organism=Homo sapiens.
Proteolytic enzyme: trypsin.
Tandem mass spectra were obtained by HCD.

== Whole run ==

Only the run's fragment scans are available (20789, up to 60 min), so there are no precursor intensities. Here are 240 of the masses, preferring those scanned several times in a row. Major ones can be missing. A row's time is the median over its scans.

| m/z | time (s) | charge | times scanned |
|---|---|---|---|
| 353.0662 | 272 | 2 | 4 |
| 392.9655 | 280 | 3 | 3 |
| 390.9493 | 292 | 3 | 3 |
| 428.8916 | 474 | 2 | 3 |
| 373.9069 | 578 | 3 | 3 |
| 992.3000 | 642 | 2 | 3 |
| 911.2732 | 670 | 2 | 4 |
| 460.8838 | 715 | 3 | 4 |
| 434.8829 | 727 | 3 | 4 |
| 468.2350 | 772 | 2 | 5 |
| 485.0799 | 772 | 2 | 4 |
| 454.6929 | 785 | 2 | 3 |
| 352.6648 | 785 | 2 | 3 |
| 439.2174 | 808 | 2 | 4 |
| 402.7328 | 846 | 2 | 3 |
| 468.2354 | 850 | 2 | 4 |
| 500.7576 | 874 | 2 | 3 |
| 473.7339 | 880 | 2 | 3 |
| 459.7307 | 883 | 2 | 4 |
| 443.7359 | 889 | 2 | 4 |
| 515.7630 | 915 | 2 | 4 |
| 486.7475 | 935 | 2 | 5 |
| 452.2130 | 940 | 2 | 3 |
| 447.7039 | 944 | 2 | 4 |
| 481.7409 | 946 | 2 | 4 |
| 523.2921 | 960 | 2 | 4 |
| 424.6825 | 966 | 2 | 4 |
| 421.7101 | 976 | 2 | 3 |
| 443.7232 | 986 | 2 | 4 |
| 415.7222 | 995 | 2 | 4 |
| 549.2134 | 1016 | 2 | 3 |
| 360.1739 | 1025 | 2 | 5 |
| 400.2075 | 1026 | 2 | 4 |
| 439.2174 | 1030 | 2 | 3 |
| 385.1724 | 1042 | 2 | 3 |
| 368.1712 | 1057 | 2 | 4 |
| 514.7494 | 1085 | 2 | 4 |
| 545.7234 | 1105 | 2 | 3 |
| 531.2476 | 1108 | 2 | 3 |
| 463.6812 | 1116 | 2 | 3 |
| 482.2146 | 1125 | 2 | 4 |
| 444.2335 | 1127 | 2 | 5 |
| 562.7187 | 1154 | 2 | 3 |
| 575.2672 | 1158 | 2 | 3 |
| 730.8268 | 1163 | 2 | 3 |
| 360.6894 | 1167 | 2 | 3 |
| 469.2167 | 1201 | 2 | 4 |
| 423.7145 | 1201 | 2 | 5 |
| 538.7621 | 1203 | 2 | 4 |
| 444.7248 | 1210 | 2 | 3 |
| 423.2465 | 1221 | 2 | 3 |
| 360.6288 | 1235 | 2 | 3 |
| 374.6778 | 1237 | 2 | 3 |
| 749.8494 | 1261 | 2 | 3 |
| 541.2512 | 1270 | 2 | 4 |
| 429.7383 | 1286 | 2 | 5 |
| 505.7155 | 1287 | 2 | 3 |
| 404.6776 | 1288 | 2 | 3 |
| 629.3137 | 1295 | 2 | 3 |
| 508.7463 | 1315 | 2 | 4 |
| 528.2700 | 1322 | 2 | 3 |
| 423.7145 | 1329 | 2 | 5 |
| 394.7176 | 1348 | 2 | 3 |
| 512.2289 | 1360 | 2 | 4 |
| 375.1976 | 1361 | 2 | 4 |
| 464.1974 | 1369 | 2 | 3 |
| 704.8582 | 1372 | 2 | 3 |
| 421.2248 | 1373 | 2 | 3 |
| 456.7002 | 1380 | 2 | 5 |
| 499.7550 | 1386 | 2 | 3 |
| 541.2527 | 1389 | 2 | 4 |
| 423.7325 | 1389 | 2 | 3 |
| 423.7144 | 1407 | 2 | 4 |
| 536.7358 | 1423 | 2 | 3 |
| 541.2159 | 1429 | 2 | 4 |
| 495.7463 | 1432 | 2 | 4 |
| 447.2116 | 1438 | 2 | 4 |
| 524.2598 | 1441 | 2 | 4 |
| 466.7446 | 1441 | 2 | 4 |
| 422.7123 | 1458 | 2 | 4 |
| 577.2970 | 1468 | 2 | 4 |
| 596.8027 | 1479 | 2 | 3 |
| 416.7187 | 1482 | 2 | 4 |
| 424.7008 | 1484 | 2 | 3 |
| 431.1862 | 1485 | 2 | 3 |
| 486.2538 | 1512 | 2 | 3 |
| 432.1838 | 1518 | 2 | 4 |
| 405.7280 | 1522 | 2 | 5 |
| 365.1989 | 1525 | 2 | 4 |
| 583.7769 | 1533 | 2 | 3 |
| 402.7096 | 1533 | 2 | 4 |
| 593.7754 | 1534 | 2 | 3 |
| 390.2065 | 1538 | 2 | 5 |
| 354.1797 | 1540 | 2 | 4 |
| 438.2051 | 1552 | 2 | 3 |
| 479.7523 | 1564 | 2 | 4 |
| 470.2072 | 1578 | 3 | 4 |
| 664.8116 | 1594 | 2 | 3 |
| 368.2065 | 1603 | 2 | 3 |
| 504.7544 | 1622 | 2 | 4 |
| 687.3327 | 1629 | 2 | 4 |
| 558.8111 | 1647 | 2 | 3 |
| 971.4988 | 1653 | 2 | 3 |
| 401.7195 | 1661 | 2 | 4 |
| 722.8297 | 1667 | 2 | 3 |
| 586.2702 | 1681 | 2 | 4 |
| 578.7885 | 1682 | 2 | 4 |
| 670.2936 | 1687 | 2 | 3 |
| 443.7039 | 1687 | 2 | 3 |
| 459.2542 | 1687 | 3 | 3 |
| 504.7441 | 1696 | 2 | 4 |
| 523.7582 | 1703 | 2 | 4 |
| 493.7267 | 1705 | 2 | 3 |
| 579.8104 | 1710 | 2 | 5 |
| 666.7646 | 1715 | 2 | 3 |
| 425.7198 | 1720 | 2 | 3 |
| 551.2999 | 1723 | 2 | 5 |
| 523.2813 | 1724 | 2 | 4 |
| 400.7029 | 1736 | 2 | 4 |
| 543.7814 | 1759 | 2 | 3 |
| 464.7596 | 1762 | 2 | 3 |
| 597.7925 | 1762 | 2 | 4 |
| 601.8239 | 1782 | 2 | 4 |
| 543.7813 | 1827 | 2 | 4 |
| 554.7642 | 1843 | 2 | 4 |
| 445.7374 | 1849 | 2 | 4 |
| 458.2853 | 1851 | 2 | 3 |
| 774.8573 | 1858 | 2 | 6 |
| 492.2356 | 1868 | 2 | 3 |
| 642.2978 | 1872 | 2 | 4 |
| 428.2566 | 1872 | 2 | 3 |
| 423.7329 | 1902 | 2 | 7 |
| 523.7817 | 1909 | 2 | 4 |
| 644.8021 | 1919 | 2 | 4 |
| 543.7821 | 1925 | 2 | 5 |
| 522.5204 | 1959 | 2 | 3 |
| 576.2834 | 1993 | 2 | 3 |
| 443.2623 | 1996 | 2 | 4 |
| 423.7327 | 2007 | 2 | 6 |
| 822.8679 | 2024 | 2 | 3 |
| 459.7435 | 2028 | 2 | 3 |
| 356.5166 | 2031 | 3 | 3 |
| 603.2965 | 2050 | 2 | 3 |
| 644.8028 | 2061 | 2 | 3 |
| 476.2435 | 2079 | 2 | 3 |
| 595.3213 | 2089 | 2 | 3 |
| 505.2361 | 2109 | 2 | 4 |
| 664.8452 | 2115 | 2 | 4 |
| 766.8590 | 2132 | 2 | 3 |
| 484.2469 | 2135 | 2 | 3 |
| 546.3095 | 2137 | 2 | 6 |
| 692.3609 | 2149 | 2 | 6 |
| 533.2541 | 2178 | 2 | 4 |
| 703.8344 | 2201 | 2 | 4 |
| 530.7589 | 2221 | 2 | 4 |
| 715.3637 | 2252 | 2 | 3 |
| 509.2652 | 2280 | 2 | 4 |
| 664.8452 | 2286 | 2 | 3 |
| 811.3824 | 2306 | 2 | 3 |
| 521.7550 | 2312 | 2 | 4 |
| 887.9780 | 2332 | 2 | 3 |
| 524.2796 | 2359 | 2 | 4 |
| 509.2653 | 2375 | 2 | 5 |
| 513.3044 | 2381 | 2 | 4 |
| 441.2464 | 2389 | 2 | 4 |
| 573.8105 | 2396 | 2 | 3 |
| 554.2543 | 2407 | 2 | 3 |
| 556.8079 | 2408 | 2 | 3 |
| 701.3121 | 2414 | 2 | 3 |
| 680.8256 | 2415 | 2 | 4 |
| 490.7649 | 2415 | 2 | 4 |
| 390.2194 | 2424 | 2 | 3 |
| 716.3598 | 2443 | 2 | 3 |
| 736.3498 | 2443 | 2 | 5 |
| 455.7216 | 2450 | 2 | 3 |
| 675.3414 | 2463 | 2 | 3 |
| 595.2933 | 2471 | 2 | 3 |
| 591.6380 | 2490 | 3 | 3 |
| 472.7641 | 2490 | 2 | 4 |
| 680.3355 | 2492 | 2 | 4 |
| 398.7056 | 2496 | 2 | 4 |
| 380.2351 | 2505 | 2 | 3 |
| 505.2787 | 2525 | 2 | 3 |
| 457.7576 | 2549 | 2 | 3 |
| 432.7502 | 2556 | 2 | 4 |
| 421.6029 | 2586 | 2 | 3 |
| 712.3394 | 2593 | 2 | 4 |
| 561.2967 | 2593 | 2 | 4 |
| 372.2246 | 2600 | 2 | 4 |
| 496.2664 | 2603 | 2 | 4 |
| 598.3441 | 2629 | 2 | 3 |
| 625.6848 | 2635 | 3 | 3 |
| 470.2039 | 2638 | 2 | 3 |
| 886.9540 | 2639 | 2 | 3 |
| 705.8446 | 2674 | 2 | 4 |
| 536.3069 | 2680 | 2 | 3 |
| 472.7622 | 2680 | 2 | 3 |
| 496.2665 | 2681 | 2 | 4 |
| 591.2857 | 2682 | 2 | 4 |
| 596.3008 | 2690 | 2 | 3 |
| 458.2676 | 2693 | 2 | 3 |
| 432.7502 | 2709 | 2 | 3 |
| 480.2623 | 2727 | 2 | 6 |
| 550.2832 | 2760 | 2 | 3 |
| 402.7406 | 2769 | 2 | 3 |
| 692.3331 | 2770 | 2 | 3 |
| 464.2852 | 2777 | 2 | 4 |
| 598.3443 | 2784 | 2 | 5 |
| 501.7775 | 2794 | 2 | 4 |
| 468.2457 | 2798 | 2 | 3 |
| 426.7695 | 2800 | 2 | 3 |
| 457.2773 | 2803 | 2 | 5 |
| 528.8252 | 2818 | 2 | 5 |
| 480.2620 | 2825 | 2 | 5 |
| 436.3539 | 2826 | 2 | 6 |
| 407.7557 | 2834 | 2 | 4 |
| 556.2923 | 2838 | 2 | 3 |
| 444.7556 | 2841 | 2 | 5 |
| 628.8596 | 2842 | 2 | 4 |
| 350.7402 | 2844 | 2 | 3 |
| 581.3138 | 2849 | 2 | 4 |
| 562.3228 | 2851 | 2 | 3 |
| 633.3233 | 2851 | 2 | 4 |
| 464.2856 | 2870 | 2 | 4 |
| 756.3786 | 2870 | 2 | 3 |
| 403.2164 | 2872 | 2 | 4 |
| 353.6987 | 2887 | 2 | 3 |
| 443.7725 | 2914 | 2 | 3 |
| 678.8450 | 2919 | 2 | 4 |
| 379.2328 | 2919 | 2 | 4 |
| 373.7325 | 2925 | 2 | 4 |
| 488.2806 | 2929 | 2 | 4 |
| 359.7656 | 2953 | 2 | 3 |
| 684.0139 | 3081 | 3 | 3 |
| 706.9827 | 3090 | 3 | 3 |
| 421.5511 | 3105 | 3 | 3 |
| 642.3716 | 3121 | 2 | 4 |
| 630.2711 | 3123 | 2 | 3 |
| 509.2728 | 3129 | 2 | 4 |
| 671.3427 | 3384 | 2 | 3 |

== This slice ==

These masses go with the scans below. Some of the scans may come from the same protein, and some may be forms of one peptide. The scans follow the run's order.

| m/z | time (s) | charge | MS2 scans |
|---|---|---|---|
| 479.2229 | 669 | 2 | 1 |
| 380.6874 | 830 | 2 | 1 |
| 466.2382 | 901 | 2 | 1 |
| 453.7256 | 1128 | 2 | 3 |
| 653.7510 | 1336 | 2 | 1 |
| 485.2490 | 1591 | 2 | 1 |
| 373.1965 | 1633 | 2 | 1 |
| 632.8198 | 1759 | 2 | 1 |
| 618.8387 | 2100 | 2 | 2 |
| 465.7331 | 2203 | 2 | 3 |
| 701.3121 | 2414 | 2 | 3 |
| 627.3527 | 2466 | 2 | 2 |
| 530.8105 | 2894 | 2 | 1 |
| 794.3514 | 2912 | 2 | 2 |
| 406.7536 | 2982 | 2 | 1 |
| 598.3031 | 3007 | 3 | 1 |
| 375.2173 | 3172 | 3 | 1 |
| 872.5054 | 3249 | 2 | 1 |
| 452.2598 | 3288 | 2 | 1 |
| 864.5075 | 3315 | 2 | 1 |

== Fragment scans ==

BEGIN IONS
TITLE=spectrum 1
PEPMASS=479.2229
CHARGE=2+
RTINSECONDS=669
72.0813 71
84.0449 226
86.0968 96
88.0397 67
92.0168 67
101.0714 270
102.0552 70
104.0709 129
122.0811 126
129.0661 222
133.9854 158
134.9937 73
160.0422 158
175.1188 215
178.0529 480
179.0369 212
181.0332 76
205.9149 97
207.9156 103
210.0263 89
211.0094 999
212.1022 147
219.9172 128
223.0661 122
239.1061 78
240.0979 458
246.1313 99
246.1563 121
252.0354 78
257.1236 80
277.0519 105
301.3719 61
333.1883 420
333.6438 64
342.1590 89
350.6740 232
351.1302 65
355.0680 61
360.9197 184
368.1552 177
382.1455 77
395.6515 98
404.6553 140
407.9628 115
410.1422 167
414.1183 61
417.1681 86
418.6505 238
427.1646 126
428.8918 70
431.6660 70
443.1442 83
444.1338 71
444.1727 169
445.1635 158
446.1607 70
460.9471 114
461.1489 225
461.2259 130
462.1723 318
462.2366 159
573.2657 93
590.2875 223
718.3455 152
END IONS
Annotated peaks:
175.1188 y1
246.1563 y2
333.1883 y3
462.2366 y4
590.2875 y5
718.3455 y6
240.0979 b2
368.1552 b3
573.2657 y5-NH3
350.6740 y6-H2O^2+
351.1302 b3-NH3
84.0449 a1
212.1022 a2
101.0714 immonium Q
102.0552 immonium E
Putative peptide: [Gln->pyro-Glu]-QQQQESAR
Probability correct: 0.99

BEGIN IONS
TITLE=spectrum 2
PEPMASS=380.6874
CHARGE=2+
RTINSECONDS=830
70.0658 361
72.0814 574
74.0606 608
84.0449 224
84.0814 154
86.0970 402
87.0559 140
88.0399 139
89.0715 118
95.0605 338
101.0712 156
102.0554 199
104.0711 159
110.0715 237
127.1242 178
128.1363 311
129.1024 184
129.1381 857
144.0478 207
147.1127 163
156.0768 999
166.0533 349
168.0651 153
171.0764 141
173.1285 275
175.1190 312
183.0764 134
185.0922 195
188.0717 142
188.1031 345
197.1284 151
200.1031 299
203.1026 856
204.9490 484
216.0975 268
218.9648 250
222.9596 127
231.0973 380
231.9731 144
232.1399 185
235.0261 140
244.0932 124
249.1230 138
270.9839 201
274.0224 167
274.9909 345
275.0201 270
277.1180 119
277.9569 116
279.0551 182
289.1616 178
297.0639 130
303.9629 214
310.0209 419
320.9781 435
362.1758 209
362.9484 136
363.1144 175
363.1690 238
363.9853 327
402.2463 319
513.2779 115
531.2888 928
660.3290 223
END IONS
Annotated peaks:
166.0533 y1
362.1758 y3
200.1031 b2
102.0554 y1-CH4SO
183.0764 b2-NH3
70.0658 immonium P
72.0814 immonium V
84.0449 immonium Q-NH3
101.0712 immonium Q
Putative peptide: AQAQPVM[Oxidation]
Probability correct: 0.80
Could also be: none of these (0.20)

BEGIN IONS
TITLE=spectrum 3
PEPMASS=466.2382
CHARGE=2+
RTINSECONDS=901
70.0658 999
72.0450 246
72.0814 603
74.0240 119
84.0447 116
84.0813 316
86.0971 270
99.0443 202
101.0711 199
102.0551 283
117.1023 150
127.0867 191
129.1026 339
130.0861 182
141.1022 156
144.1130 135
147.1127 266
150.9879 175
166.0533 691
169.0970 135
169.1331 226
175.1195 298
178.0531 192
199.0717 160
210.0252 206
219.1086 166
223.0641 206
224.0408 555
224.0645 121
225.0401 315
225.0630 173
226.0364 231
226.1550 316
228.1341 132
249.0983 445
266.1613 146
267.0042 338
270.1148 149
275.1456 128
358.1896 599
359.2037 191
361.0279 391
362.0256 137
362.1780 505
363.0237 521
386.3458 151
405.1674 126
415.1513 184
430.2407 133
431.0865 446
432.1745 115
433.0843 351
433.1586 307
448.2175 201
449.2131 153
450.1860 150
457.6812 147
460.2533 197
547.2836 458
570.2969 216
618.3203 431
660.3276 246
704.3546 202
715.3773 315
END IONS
Annotated peaks: no ion series assigned
Putative peptide: no confident match

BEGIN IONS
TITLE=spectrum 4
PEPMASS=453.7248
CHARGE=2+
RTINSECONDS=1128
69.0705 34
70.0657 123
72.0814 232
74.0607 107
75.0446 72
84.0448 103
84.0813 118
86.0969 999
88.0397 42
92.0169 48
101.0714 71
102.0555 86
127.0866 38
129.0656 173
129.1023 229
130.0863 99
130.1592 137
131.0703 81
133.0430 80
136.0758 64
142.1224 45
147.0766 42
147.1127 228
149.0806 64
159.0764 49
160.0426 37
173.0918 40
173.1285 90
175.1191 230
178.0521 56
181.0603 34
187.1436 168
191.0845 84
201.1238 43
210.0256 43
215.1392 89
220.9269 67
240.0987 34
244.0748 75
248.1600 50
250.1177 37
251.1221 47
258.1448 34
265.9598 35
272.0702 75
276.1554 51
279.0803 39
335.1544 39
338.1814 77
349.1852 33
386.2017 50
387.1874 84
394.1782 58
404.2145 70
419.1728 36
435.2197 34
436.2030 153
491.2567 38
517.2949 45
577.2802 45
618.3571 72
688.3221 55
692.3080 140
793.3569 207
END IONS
Annotated peaks:
147.1127 y1
248.1600 y2
577.2802 y5
692.3080 y6
793.3569 y7
215.1392 b2
129.1023 y1-H2O
130.0863 y1-NH3
187.1436 a2
74.0607 immonium T
84.0448 immonium E-H2O
84.0813 immonium K-NH3
86.0969 immonium L/I
88.0397 immonium D
102.0555 immonium E
Putative peptide: ITDEEATK
Probability correct: 0.95

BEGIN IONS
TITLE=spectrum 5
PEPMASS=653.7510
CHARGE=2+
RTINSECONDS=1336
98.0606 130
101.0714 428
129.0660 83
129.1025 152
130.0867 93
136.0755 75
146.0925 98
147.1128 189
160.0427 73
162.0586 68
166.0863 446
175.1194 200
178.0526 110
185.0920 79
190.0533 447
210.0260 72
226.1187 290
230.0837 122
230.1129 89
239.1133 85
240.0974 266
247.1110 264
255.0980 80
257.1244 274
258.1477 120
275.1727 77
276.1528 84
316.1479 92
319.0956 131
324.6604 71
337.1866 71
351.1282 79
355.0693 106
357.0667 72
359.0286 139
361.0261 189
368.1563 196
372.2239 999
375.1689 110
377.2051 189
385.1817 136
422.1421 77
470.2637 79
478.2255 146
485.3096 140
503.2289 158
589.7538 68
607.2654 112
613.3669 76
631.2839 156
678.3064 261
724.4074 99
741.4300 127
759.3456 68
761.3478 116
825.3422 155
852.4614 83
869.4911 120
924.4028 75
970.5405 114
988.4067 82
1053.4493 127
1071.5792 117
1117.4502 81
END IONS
Annotated peaks:
175.1194 y1
478.2255 y4
607.2654 y5
678.3064 y6
825.3422 y7
988.4067 y8
1117.4502 y9
190.0533 b1
319.0956 b2
761.3478 y7-CH4SO
924.4028 y8-CH4SO
1053.4493 y9-CH4SO
255.0980 b2-CH4SO
162.0586 a1
136.0755 immonium Y
Putative peptide: [Acetyl]-M[Oxidation]EYM[Oxidation]AESTDR
Probability correct: 0.99
Likely co-fragmented peptide: VM[Oxidation]QQQQQTTQQQLPQK [z=3] - y1 147.1128, b2 247.1110, y2 275.1727, y3 372.2239, b3 375.1689, y4 485.3096, b4 503.2289, y5 613.3669, b5 631.2839, y6 741.4300, b6 759.3456, y7 869.4911, y9 1071.5792

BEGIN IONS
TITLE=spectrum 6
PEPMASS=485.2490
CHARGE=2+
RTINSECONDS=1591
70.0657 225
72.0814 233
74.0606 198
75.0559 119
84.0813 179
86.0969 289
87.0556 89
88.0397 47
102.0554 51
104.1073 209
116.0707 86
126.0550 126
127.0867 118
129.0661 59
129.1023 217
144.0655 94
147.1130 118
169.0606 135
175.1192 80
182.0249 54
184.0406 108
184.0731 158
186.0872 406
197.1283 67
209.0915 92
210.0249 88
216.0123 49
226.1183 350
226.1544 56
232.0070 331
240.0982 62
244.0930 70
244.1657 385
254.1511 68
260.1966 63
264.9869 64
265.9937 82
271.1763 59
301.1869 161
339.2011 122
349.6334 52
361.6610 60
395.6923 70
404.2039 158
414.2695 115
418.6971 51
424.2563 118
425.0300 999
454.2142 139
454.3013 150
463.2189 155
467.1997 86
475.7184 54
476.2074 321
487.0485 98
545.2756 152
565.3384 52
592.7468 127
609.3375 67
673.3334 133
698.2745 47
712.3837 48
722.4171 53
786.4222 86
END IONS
Annotated peaks:
147.1130 y1
244.1657 y2
454.3013 y4
712.3837 y6
144.0655 b1
129.1023 y1-H2O
226.1544 y2-H2O
565.3384 y5-H2O
240.0982 b2-H2O
116.0707 a1
70.0657 immonium P
74.0606 immonium T
84.0813 immonium K-NH3
86.0969 immonium L/I
87.0556 immonium N
102.0554 immonium E
Putative peptide: [Acetyl]-TNEEPLPK
Probability correct: 0.99

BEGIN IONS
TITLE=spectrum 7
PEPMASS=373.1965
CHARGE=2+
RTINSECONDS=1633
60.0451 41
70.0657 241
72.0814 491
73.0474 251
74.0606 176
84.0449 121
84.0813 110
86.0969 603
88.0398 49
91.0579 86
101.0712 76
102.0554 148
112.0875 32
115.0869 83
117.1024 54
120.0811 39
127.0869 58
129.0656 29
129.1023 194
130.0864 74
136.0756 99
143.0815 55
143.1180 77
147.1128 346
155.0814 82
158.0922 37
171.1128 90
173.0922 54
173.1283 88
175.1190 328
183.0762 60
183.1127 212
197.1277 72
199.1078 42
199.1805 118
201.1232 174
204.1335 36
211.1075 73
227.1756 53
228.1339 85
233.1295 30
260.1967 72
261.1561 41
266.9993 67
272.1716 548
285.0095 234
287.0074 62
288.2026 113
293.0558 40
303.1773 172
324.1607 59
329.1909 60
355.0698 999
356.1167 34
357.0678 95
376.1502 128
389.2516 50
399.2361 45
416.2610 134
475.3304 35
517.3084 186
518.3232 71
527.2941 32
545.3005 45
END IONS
Annotated peaks:
175.1190 y1
303.1773 y3
416.2610 y4
545.3005 y5
158.0922 y1-NH3
399.2361 y4-NH3
527.2941 y5-H2O
183.0762 b2-H2O
102.0554 a1
173.0922 a2
84.0449 immonium E-H2O
86.0969 immonium L/I
112.0875 immonium R-NH3
Putative peptide: EAELGAR
Probability correct: 0.75
Could also be: none of these (0.25)

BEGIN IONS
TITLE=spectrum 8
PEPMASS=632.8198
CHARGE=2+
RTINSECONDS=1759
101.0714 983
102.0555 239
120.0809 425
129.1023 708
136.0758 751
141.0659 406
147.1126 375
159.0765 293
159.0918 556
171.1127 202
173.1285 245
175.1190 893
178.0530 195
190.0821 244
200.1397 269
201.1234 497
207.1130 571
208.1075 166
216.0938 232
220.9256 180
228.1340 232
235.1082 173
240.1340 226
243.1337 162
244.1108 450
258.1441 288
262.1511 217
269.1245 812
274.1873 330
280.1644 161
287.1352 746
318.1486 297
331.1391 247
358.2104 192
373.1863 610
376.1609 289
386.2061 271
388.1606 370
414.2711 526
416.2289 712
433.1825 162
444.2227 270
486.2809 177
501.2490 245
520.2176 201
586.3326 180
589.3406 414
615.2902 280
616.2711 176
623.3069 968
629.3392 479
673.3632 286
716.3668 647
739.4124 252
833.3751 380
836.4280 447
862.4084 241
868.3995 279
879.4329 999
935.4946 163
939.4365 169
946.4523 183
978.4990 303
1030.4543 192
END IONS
Annotated peaks:
175.1190 y1
629.3392 y5
716.3668 y6
879.4329 y7
978.4990 y8
159.0765 b2
287.1352 b3
386.2061 b4
141.0659 b2-H2O
269.1245 b3-H2O
358.2104 a4
101.0714 immonium Q
102.0555 immonium E
136.0758 immonium Y
Putative peptide: GTQVYSPEK[Carbamyl]GR
Probability correct: 0.85
Could also be: none of these (0.15)

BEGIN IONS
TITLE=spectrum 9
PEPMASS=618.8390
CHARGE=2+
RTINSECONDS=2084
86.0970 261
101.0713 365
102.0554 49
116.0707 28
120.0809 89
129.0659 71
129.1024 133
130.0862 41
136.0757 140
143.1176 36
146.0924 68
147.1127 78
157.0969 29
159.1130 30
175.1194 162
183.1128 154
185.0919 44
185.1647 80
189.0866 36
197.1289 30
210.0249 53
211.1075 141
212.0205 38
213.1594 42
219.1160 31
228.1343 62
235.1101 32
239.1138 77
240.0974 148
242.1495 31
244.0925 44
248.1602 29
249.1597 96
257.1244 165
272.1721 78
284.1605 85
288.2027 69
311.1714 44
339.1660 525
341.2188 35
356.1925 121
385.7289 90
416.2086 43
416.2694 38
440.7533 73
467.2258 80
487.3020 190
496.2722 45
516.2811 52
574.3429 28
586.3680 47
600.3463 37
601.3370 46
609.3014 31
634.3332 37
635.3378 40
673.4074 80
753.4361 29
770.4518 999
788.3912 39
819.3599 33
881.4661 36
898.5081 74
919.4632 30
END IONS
Annotated peaks:
175.1194 y1
288.2027 y2
487.3020 y4
586.3680 y5
673.4074 y6
770.4518 y7
385.7289 y7^2+
898.5081 y8
211.1075 b2
339.1660 b3
467.2258 b4
753.4361 y7-NH3
440.7533 y8-H2O^2+
183.1128 a2
311.1714 a3
157.0969 internal PS-CO
185.0919 internal PS
228.1343 internal VQ
242.1495 internal QL
257.1244 internal QQ
284.1605 internal PSV
356.1925 internal VQQ
86.0970 immonium L/I
101.0713 immonium Q
Putative peptide: [Gln->pyro-Glu]-QVQQPSVAQLR
Probability correct: 0.99

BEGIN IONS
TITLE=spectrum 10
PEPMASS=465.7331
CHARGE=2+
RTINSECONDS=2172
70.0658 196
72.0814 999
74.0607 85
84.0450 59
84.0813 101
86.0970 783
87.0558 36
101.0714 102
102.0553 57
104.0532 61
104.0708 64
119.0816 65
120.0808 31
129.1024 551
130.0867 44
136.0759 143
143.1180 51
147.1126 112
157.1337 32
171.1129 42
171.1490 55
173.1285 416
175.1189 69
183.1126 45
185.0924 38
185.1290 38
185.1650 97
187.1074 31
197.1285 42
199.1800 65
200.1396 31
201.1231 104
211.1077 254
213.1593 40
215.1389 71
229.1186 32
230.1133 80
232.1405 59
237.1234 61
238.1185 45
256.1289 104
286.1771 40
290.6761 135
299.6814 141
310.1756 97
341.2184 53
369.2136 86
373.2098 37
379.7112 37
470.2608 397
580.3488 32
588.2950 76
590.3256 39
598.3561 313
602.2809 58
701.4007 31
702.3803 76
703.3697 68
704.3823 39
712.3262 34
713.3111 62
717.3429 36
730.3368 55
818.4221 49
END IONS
Annotated peaks:
147.1126 y1
310.1756 y2
602.2809 y4
730.3368 y5
201.1231 b2
129.1024 y1-H2O
130.0867 y1-NH3
712.3262 y5-H2O
713.3111 y5-NH3
183.1126 b2-H2O
173.1285 a2
84.0450 immonium E-H2O
84.0813 immonium K-NH3
86.0970 immonium L/I
101.0714 immonium Q
102.0553 immonium E
136.0759 immonium Y
Putative peptide: SLQYEYK
Probability correct: 0.95

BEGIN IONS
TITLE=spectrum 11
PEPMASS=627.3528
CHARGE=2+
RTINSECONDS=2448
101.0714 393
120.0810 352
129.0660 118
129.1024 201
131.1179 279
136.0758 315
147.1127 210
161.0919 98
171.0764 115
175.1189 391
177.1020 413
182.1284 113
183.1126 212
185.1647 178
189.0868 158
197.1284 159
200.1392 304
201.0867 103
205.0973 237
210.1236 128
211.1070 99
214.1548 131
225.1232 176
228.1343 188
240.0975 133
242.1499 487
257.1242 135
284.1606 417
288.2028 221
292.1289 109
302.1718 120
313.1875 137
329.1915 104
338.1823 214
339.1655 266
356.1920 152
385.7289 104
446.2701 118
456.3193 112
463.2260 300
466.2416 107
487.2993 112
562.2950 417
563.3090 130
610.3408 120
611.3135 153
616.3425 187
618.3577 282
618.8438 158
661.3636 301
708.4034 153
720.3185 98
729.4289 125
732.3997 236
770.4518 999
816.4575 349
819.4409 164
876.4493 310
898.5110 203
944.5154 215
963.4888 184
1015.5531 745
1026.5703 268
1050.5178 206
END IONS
Relative to scan 9, the neutral mass is about 17.03 Da heavier. Recurring here: that scan's y1, y2, y4, y7, y7^2+ and y8. Shifted by that mass: that scan's b2 to 228.1343, b3 to 356.1920.
Annotated peaks:
175.1189 y1
288.2028 y2
487.2993 y4
770.4518 y7
385.7289 y7^2+
898.5110 y8
1026.5703 y9
228.1343 b2
356.1920 b3
210.1236 b2-H2O
211.1070 b2-NH3
338.1823 b3-H2O
339.1655 b3-NH3
466.2416 b4-H2O
101.0714 a1
200.1392 a2
618.8438 prec-NH3^2+
284.1606 internal PSV
313.1875 internal AQL
Putative peptide: QVQQPSVAQLR
Probability correct: 0.99

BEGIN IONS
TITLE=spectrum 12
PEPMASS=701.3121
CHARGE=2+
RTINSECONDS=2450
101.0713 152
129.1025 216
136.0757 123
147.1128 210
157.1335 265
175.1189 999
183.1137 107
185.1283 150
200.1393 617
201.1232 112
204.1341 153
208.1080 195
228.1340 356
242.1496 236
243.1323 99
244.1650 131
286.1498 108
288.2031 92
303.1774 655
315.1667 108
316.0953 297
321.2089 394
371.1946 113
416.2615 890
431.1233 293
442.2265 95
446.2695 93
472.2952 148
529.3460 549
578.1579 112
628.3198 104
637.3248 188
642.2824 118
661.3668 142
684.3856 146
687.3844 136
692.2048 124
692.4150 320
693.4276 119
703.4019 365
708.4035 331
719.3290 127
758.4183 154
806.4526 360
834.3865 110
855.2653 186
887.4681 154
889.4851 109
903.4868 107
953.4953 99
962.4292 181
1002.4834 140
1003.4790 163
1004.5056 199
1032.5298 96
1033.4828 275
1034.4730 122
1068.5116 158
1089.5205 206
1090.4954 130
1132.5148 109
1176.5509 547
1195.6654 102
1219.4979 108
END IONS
Annotated peaks:
175.1189 y1
303.1774 y2
416.2615 y3
529.3460 y4
692.4150 y5
806.4526 y6
953.4953 y7
1068.5116 y8
286.1498 y2-NH3
889.4851 y7-CH4SO
316.0953 b3-H2O
431.1233 b4-H2O
578.1579 b5-H2O
692.2048 b6-H2O
855.2653 b7-H2O
101.0713 immonium Q
136.0757 immonium Y
Putative peptide: EGM[Oxidation]DM[Oxidation]NYIIQR
Probability correct: 0.99

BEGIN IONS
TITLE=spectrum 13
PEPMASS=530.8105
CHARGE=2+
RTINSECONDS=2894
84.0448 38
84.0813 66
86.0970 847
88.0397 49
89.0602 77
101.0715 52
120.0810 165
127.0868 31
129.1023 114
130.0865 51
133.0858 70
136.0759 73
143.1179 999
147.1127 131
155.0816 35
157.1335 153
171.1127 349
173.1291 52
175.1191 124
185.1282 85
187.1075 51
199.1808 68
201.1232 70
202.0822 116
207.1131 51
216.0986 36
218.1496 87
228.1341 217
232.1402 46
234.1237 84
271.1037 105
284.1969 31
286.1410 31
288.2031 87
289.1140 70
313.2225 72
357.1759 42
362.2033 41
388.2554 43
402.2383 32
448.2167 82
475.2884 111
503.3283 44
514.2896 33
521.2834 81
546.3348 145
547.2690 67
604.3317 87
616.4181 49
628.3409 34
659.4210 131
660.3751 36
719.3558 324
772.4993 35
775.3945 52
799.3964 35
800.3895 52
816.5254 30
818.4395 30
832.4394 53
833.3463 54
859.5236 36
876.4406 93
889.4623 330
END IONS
Annotated peaks:
175.1191 y1
546.3348 y4
659.4210 y5
772.4993 y6
202.0822 b2
289.1140 b3
271.1037 b3-H2O
86.0970 immonium L/I
Putative peptide: SNSLISIK[Carbamyl]R
Probability correct: 0.75
Could also be: none of these (0.25)

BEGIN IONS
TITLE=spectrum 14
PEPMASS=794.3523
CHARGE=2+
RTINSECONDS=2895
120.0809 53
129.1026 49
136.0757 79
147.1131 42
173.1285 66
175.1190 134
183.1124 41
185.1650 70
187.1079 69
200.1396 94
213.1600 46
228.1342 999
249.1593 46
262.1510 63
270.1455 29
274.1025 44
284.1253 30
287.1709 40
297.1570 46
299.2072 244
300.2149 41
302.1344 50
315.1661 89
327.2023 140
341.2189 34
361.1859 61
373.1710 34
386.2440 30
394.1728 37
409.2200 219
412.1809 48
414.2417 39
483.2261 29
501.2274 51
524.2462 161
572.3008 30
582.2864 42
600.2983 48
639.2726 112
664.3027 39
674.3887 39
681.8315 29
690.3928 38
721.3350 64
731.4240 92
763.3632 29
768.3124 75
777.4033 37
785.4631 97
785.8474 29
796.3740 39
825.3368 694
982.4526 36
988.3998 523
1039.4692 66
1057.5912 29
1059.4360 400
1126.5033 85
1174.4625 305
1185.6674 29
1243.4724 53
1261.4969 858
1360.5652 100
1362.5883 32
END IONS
Annotated peaks:
175.1190 y1
262.1510 y2
409.2200 y3
524.2462 y4
639.2726 y5
768.3124 y6
825.3368 y7
988.3998 y8
1059.4360 y9
1174.4625 y10
1261.4969 y11
1360.5652 y12
228.1342 b3
327.2023 b4
600.2983 b7
763.3632 b8
582.2864 b7-H2O
200.1396 a3
299.2072 a4
572.3008 a7
185.1650 internal LV-CO
187.1079 internal VS
213.1600 internal LV
274.1025 internal SDA
284.1253 internal VSD-H2O
302.1344 internal VSD
373.1710 internal VSDA
120.0809 immonium F
136.0757 immonium Y
Putative peptide: GGLVSDAYGEDDFSR
Probability correct: 0.99

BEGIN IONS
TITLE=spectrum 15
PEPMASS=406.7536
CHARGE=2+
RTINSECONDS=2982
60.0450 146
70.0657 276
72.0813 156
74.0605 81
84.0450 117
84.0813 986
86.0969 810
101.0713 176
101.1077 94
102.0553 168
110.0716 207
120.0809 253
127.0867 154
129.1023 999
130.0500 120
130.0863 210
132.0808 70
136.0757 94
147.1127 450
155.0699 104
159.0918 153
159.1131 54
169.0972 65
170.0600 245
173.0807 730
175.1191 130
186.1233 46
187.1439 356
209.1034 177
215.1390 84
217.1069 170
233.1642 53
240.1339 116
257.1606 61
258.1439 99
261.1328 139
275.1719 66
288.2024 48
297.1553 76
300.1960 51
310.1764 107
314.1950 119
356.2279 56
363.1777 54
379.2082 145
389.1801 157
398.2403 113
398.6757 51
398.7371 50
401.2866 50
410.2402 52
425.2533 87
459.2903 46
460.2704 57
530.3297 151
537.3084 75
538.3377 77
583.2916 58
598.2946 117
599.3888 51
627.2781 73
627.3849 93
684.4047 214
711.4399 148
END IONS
Annotated peaks:
147.1127 y1
275.1719 y2
459.2903 y4
530.3297 y5
627.3849 y6
314.1950 y6^2+
684.4047 y7
186.1233 b2
425.2533 b5
538.3377 b6
129.1023 y1-H2O
130.0863 y1-NH3
257.1606 y2-H2O
258.1439 y2-NH3
169.0972 b2-NH3
101.1077 a1
398.2403 prec-NH3^2+
240.1339 internal PAA
297.1553 internal GPAA
70.0657 immonium P
84.0450 immonium Q-NH3
84.0813 immonium K-NH3
86.0969 immonium L/I
101.0713 immonium Q
Putative peptide: KGPAAIQK
Probability correct: 0.99

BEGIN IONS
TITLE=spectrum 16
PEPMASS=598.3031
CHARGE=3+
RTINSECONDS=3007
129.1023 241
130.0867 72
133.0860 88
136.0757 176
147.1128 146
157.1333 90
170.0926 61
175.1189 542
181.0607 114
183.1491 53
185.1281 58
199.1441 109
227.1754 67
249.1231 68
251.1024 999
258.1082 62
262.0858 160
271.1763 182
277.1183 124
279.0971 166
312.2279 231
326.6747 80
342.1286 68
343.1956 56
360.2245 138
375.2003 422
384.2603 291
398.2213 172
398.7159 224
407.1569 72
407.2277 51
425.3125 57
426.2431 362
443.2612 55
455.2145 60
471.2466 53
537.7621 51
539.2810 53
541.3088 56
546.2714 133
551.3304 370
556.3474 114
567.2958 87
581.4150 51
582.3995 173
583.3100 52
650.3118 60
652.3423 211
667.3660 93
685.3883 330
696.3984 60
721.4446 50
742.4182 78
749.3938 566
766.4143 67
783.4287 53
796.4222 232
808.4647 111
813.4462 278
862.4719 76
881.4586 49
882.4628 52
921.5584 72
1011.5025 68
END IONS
Annotated peaks:
175.1189 y1
426.2431 y4
652.3423 y6
326.6747 y6^2+
749.3938 y7
375.2003 y7^2+
862.4719 y8
766.4143 y14^2+
262.0858 b2
342.1286 internal PDE
455.2145 internal PDEI
583.3100 internal PDEIK
Putative peptide: NM[Oxidation]SPDEIKIPPEPPGR
Probability correct: 0.90

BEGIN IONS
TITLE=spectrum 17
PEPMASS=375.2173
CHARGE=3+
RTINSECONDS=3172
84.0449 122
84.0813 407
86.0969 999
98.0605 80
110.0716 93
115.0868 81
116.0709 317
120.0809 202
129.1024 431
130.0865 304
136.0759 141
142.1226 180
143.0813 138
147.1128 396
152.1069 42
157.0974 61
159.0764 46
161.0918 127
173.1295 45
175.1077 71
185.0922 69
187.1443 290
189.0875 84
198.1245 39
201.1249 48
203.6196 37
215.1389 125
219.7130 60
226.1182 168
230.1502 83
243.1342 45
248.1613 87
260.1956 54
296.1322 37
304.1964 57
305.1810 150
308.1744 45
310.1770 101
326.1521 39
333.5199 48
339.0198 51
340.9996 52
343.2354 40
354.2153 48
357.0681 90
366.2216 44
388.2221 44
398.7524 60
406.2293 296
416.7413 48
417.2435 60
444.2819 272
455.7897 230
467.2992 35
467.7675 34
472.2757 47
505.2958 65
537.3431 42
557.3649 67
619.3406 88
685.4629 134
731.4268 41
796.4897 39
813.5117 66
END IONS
Annotated peaks:
147.1128 y1
248.1613 y2
305.1810 y3
406.2293 y4
203.6196 y4^2+
505.2958 y5
230.1502 b2
343.2354 b3
472.2757 b4
619.3406 b5
310.1770 b5^2+
129.1024 y1-H2O
130.0865 y1-NH3
116.0709 y2-NH3^2+
388.2221 y4-H2O
444.2819 a4
159.0764 internal TG
173.1295 internal VT-CO
201.1249 internal VT
215.1389 internal IE-CO
243.1342 internal IE
84.0449 immonium E-H2O
84.0813 immonium K-NH3
86.0969 immonium L/I
120.0809 immonium F
Putative peptide: TKIEFVTGTK
Probability correct: 0.99

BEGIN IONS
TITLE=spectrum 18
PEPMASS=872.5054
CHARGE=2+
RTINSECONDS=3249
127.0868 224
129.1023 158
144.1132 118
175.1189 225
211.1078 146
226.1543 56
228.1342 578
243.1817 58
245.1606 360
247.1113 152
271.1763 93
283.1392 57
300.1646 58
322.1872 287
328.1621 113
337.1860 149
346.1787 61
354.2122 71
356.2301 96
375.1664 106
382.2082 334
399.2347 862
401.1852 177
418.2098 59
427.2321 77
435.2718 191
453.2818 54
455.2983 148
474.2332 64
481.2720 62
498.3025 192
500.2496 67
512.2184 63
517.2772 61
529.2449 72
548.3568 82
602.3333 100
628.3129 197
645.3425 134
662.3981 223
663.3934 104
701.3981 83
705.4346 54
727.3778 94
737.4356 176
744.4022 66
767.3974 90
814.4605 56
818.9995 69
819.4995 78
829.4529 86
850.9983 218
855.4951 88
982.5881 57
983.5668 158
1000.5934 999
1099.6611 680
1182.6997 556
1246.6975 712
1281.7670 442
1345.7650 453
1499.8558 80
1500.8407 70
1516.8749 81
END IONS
Annotated peaks:
175.1189 y1
322.1872 y2
435.2718 y3
548.3568 y4
662.3981 y5
1000.5934 y8
1099.6611 y9
1246.6975 y10
1345.7650 y11
1516.8749 y12
228.1342 b2
399.2347 b3
498.3025 b4
645.3425 b5
744.4022 b6
983.5668 y8-NH3
1182.6997 y10-CH4SO
1281.7670 y11-CH4SO
814.4605 y13-NH3^2+
211.1078 b2-NH3
382.2082 b3-NH3
481.2720 b4-NH3
628.3129 b5-NH3
727.3778 b6-NH3
243.1817 internal K[Carbamyl]V-CO
247.1113 internal VM[Oxidation]
271.1763 internal K[Carbamyl]V
300.1646 internal QK[Carbamyl]
346.1787 internal VM[Oxidation]V
375.1664 internal M[Oxidation]VQ
418.2098 internal K[Carbamyl]VM[Oxidation]
517.2772 internal K[Carbamyl]VM[Oxidation]V
Putative peptide: VQK[Carbamyl]VM[Oxidation]VQPINLIFR
Probability correct: 0.90

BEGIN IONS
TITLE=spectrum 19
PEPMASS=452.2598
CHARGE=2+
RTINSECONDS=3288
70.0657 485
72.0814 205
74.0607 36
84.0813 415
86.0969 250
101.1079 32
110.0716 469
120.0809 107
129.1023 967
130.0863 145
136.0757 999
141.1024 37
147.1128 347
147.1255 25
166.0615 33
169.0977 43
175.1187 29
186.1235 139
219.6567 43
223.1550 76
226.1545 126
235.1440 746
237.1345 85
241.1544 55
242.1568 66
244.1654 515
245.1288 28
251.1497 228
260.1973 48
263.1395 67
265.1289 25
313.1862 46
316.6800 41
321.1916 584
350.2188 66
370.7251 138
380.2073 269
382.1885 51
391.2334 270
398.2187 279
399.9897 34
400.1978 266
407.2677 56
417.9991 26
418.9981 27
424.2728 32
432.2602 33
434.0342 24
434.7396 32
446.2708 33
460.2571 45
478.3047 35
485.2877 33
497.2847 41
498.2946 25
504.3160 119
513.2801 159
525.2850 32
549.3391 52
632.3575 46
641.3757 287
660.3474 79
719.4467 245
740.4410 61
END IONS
Annotated peaks:
147.1128 y1
244.1654 y2
391.2334 y3
504.3160 y4
641.3757 y5
321.1916 y5^2+
740.4410 y6
370.7251 y6^2+
263.1395 b2
400.1978 b3
513.2801 b4
660.3474 b5
129.1023 y1-H2O
130.0863 y1-NH3
226.1545 y2-H2O
245.1288 b2-H2O
382.1885 b3-H2O
235.1440 a2
485.2877 a4
632.3575 a5
223.1550 internal HL-CO
237.1345 internal VH
251.1497 internal HL
350.2188 internal VHL
398.2187 internal HLF
497.2847 internal VHLF
70.0657 immonium P
72.0814 immonium V
84.0813 immonium K-NH3
86.0969 immonium L/I
101.1079 immonium K
110.0716 immonium H
120.0809 immonium F
136.0757 immonium Y
Putative peptide: YVHLFPK
Probability correct: 0.99
Likely co-fragmented peptide: GKGLAAFLK [z=2] - b2 186.1235, y2 260.1973, y3 407.2677, y4 478.3047, y5 549.3391, y7 719.4467

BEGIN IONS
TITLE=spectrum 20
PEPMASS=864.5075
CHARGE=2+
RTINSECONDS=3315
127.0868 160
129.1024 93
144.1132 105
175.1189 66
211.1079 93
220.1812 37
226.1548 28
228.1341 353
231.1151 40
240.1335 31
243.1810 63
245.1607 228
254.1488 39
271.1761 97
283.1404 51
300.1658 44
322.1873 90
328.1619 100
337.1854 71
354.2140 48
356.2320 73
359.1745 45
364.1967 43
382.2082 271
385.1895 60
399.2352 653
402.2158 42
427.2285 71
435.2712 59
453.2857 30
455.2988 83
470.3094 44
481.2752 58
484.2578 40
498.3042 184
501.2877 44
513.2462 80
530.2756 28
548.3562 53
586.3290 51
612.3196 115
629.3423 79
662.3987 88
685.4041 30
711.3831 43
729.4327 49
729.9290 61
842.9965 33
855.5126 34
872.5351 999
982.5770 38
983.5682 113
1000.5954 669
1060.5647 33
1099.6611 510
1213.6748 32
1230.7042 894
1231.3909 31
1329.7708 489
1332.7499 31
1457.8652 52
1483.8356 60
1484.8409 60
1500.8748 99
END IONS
Compared with scan 18, this peptide measures about 16.00 Da lighter. Shared peaks include scan 18's b4, y1, y2, y3, y4, y5, y8 and y9. Moved by the same mass: that scan's b5 to 629.3423, y10 to 1230.7042, y11 to 1329.7708, y12 to 1500.8748.
Annotated peaks:
175.1189 y1
322.1873 y2
435.2712 y3
548.3562 y4
662.3987 y5
872.5351 y7
1000.5954 y8
1099.6611 y9
1230.7042 y10
1329.7708 y11
1500.8748 y12
228.1341 b2
399.2352 b3
498.3042 b4
629.3423 b5
983.5682 y8-NH3
1213.6748 y10-NH3
1483.8356 y12-NH3
211.1079 b2-NH3
382.2082 b3-NH3
481.2752 b4-NH3
612.3196 b5-NH3
711.3831 b6-NH3
470.3094 a4
231.1151 internal VM
243.1810 internal K[Carbamyl]V-CO
271.1761 internal K[Carbamyl]V
300.1658 internal QK[Carbamyl]
359.1745 internal MVQ
402.2158 internal K[Carbamyl]VM
501.2877 internal K[Carbamyl]VMV
530.2756 internal QK[Carbamyl]VM
1484.8409 y12-NH3 isotope
Putative peptide: VQK[Carbamyl]VMVQPINLIFR
Probability correct: 0.90

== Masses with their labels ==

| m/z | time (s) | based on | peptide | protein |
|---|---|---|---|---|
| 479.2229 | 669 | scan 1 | [Gln->pyro-Glu]-QQQQESAR | WTAP |
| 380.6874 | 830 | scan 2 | AQAQPVM[Oxidation] (uncertain) | ATP5PB, if the peptide is right |
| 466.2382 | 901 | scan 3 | unassigned | - |
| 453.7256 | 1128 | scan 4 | ITDEEATK | PFKM |
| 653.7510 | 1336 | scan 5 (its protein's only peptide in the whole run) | [Acetyl]-M[Oxidation]EYM[Oxidation]AESTDR | NMD3 (rests on one peptide) |
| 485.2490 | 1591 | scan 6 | [Acetyl]-TNEEPLPK | WTAP |
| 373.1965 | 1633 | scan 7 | EAELGAR (uncertain) | PABPC1 (or a close relative), if the peptide is right |
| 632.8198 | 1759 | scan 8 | GTQVYSPEK[Carbamyl]GR | SNRNP200 |
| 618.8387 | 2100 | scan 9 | [Gln->pyro-Glu]-QVQQPSVAQLR | WTAP |
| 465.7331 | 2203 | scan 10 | SLQYEYK | SNRNP200 |
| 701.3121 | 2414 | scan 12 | EGM[Oxidation]DM[Oxidation]NYIIQR | SAP30BP |
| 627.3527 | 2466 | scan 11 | QVQQPSVAQLR | WTAP |
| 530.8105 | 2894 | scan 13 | SNSLISIK[Carbamyl]R (uncertain) | SNRNP200, if the peptide is right |
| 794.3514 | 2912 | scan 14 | GGLVSDAYGEDDFSR | SAP30BP |
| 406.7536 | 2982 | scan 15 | KGPAAIQK | KRT9 (or a close relative), a contaminant |
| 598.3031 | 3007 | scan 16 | NM[Oxidation]SPDEIKIPPEPPGR | SAP30BP |
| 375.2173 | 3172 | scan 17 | TKIEFVTGTK | SAP30BP |
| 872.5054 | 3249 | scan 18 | VQK[Carbamyl]VM[Oxidation]VQPINLIFR | SNRPE |
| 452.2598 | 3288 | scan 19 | YVHLFPK | SNRNP200 |
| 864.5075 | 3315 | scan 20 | VQK[Carbamyl]VMVQPINLIFR | SNRPE |

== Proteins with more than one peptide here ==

- Scans 1, 6, 9 and 11: 3 peptides of Pre-mRNA-splicing regulator WTAP (WTAP, Q15007). These scans cover residues 2-9, 64-71 and 99-109 of its 396 residues.
- Scans 8, 10 and 19: 3 peptides of U5 small nuclear ribonucleoprotein 200 kDa helicase (SNRNP200, O75643). These scans cover residues 8-14, 830-840 and 1177-1183 of its 2136 residues. Scan 13 may belong here too.
- Scans 12, 14, 16 and 17: 4 peptides of SAP30-binding protein (SAP30BP, Q9UHR5). These scans cover residues 39-53, 111-126, 145-155 and 219-228 of its 308 residues.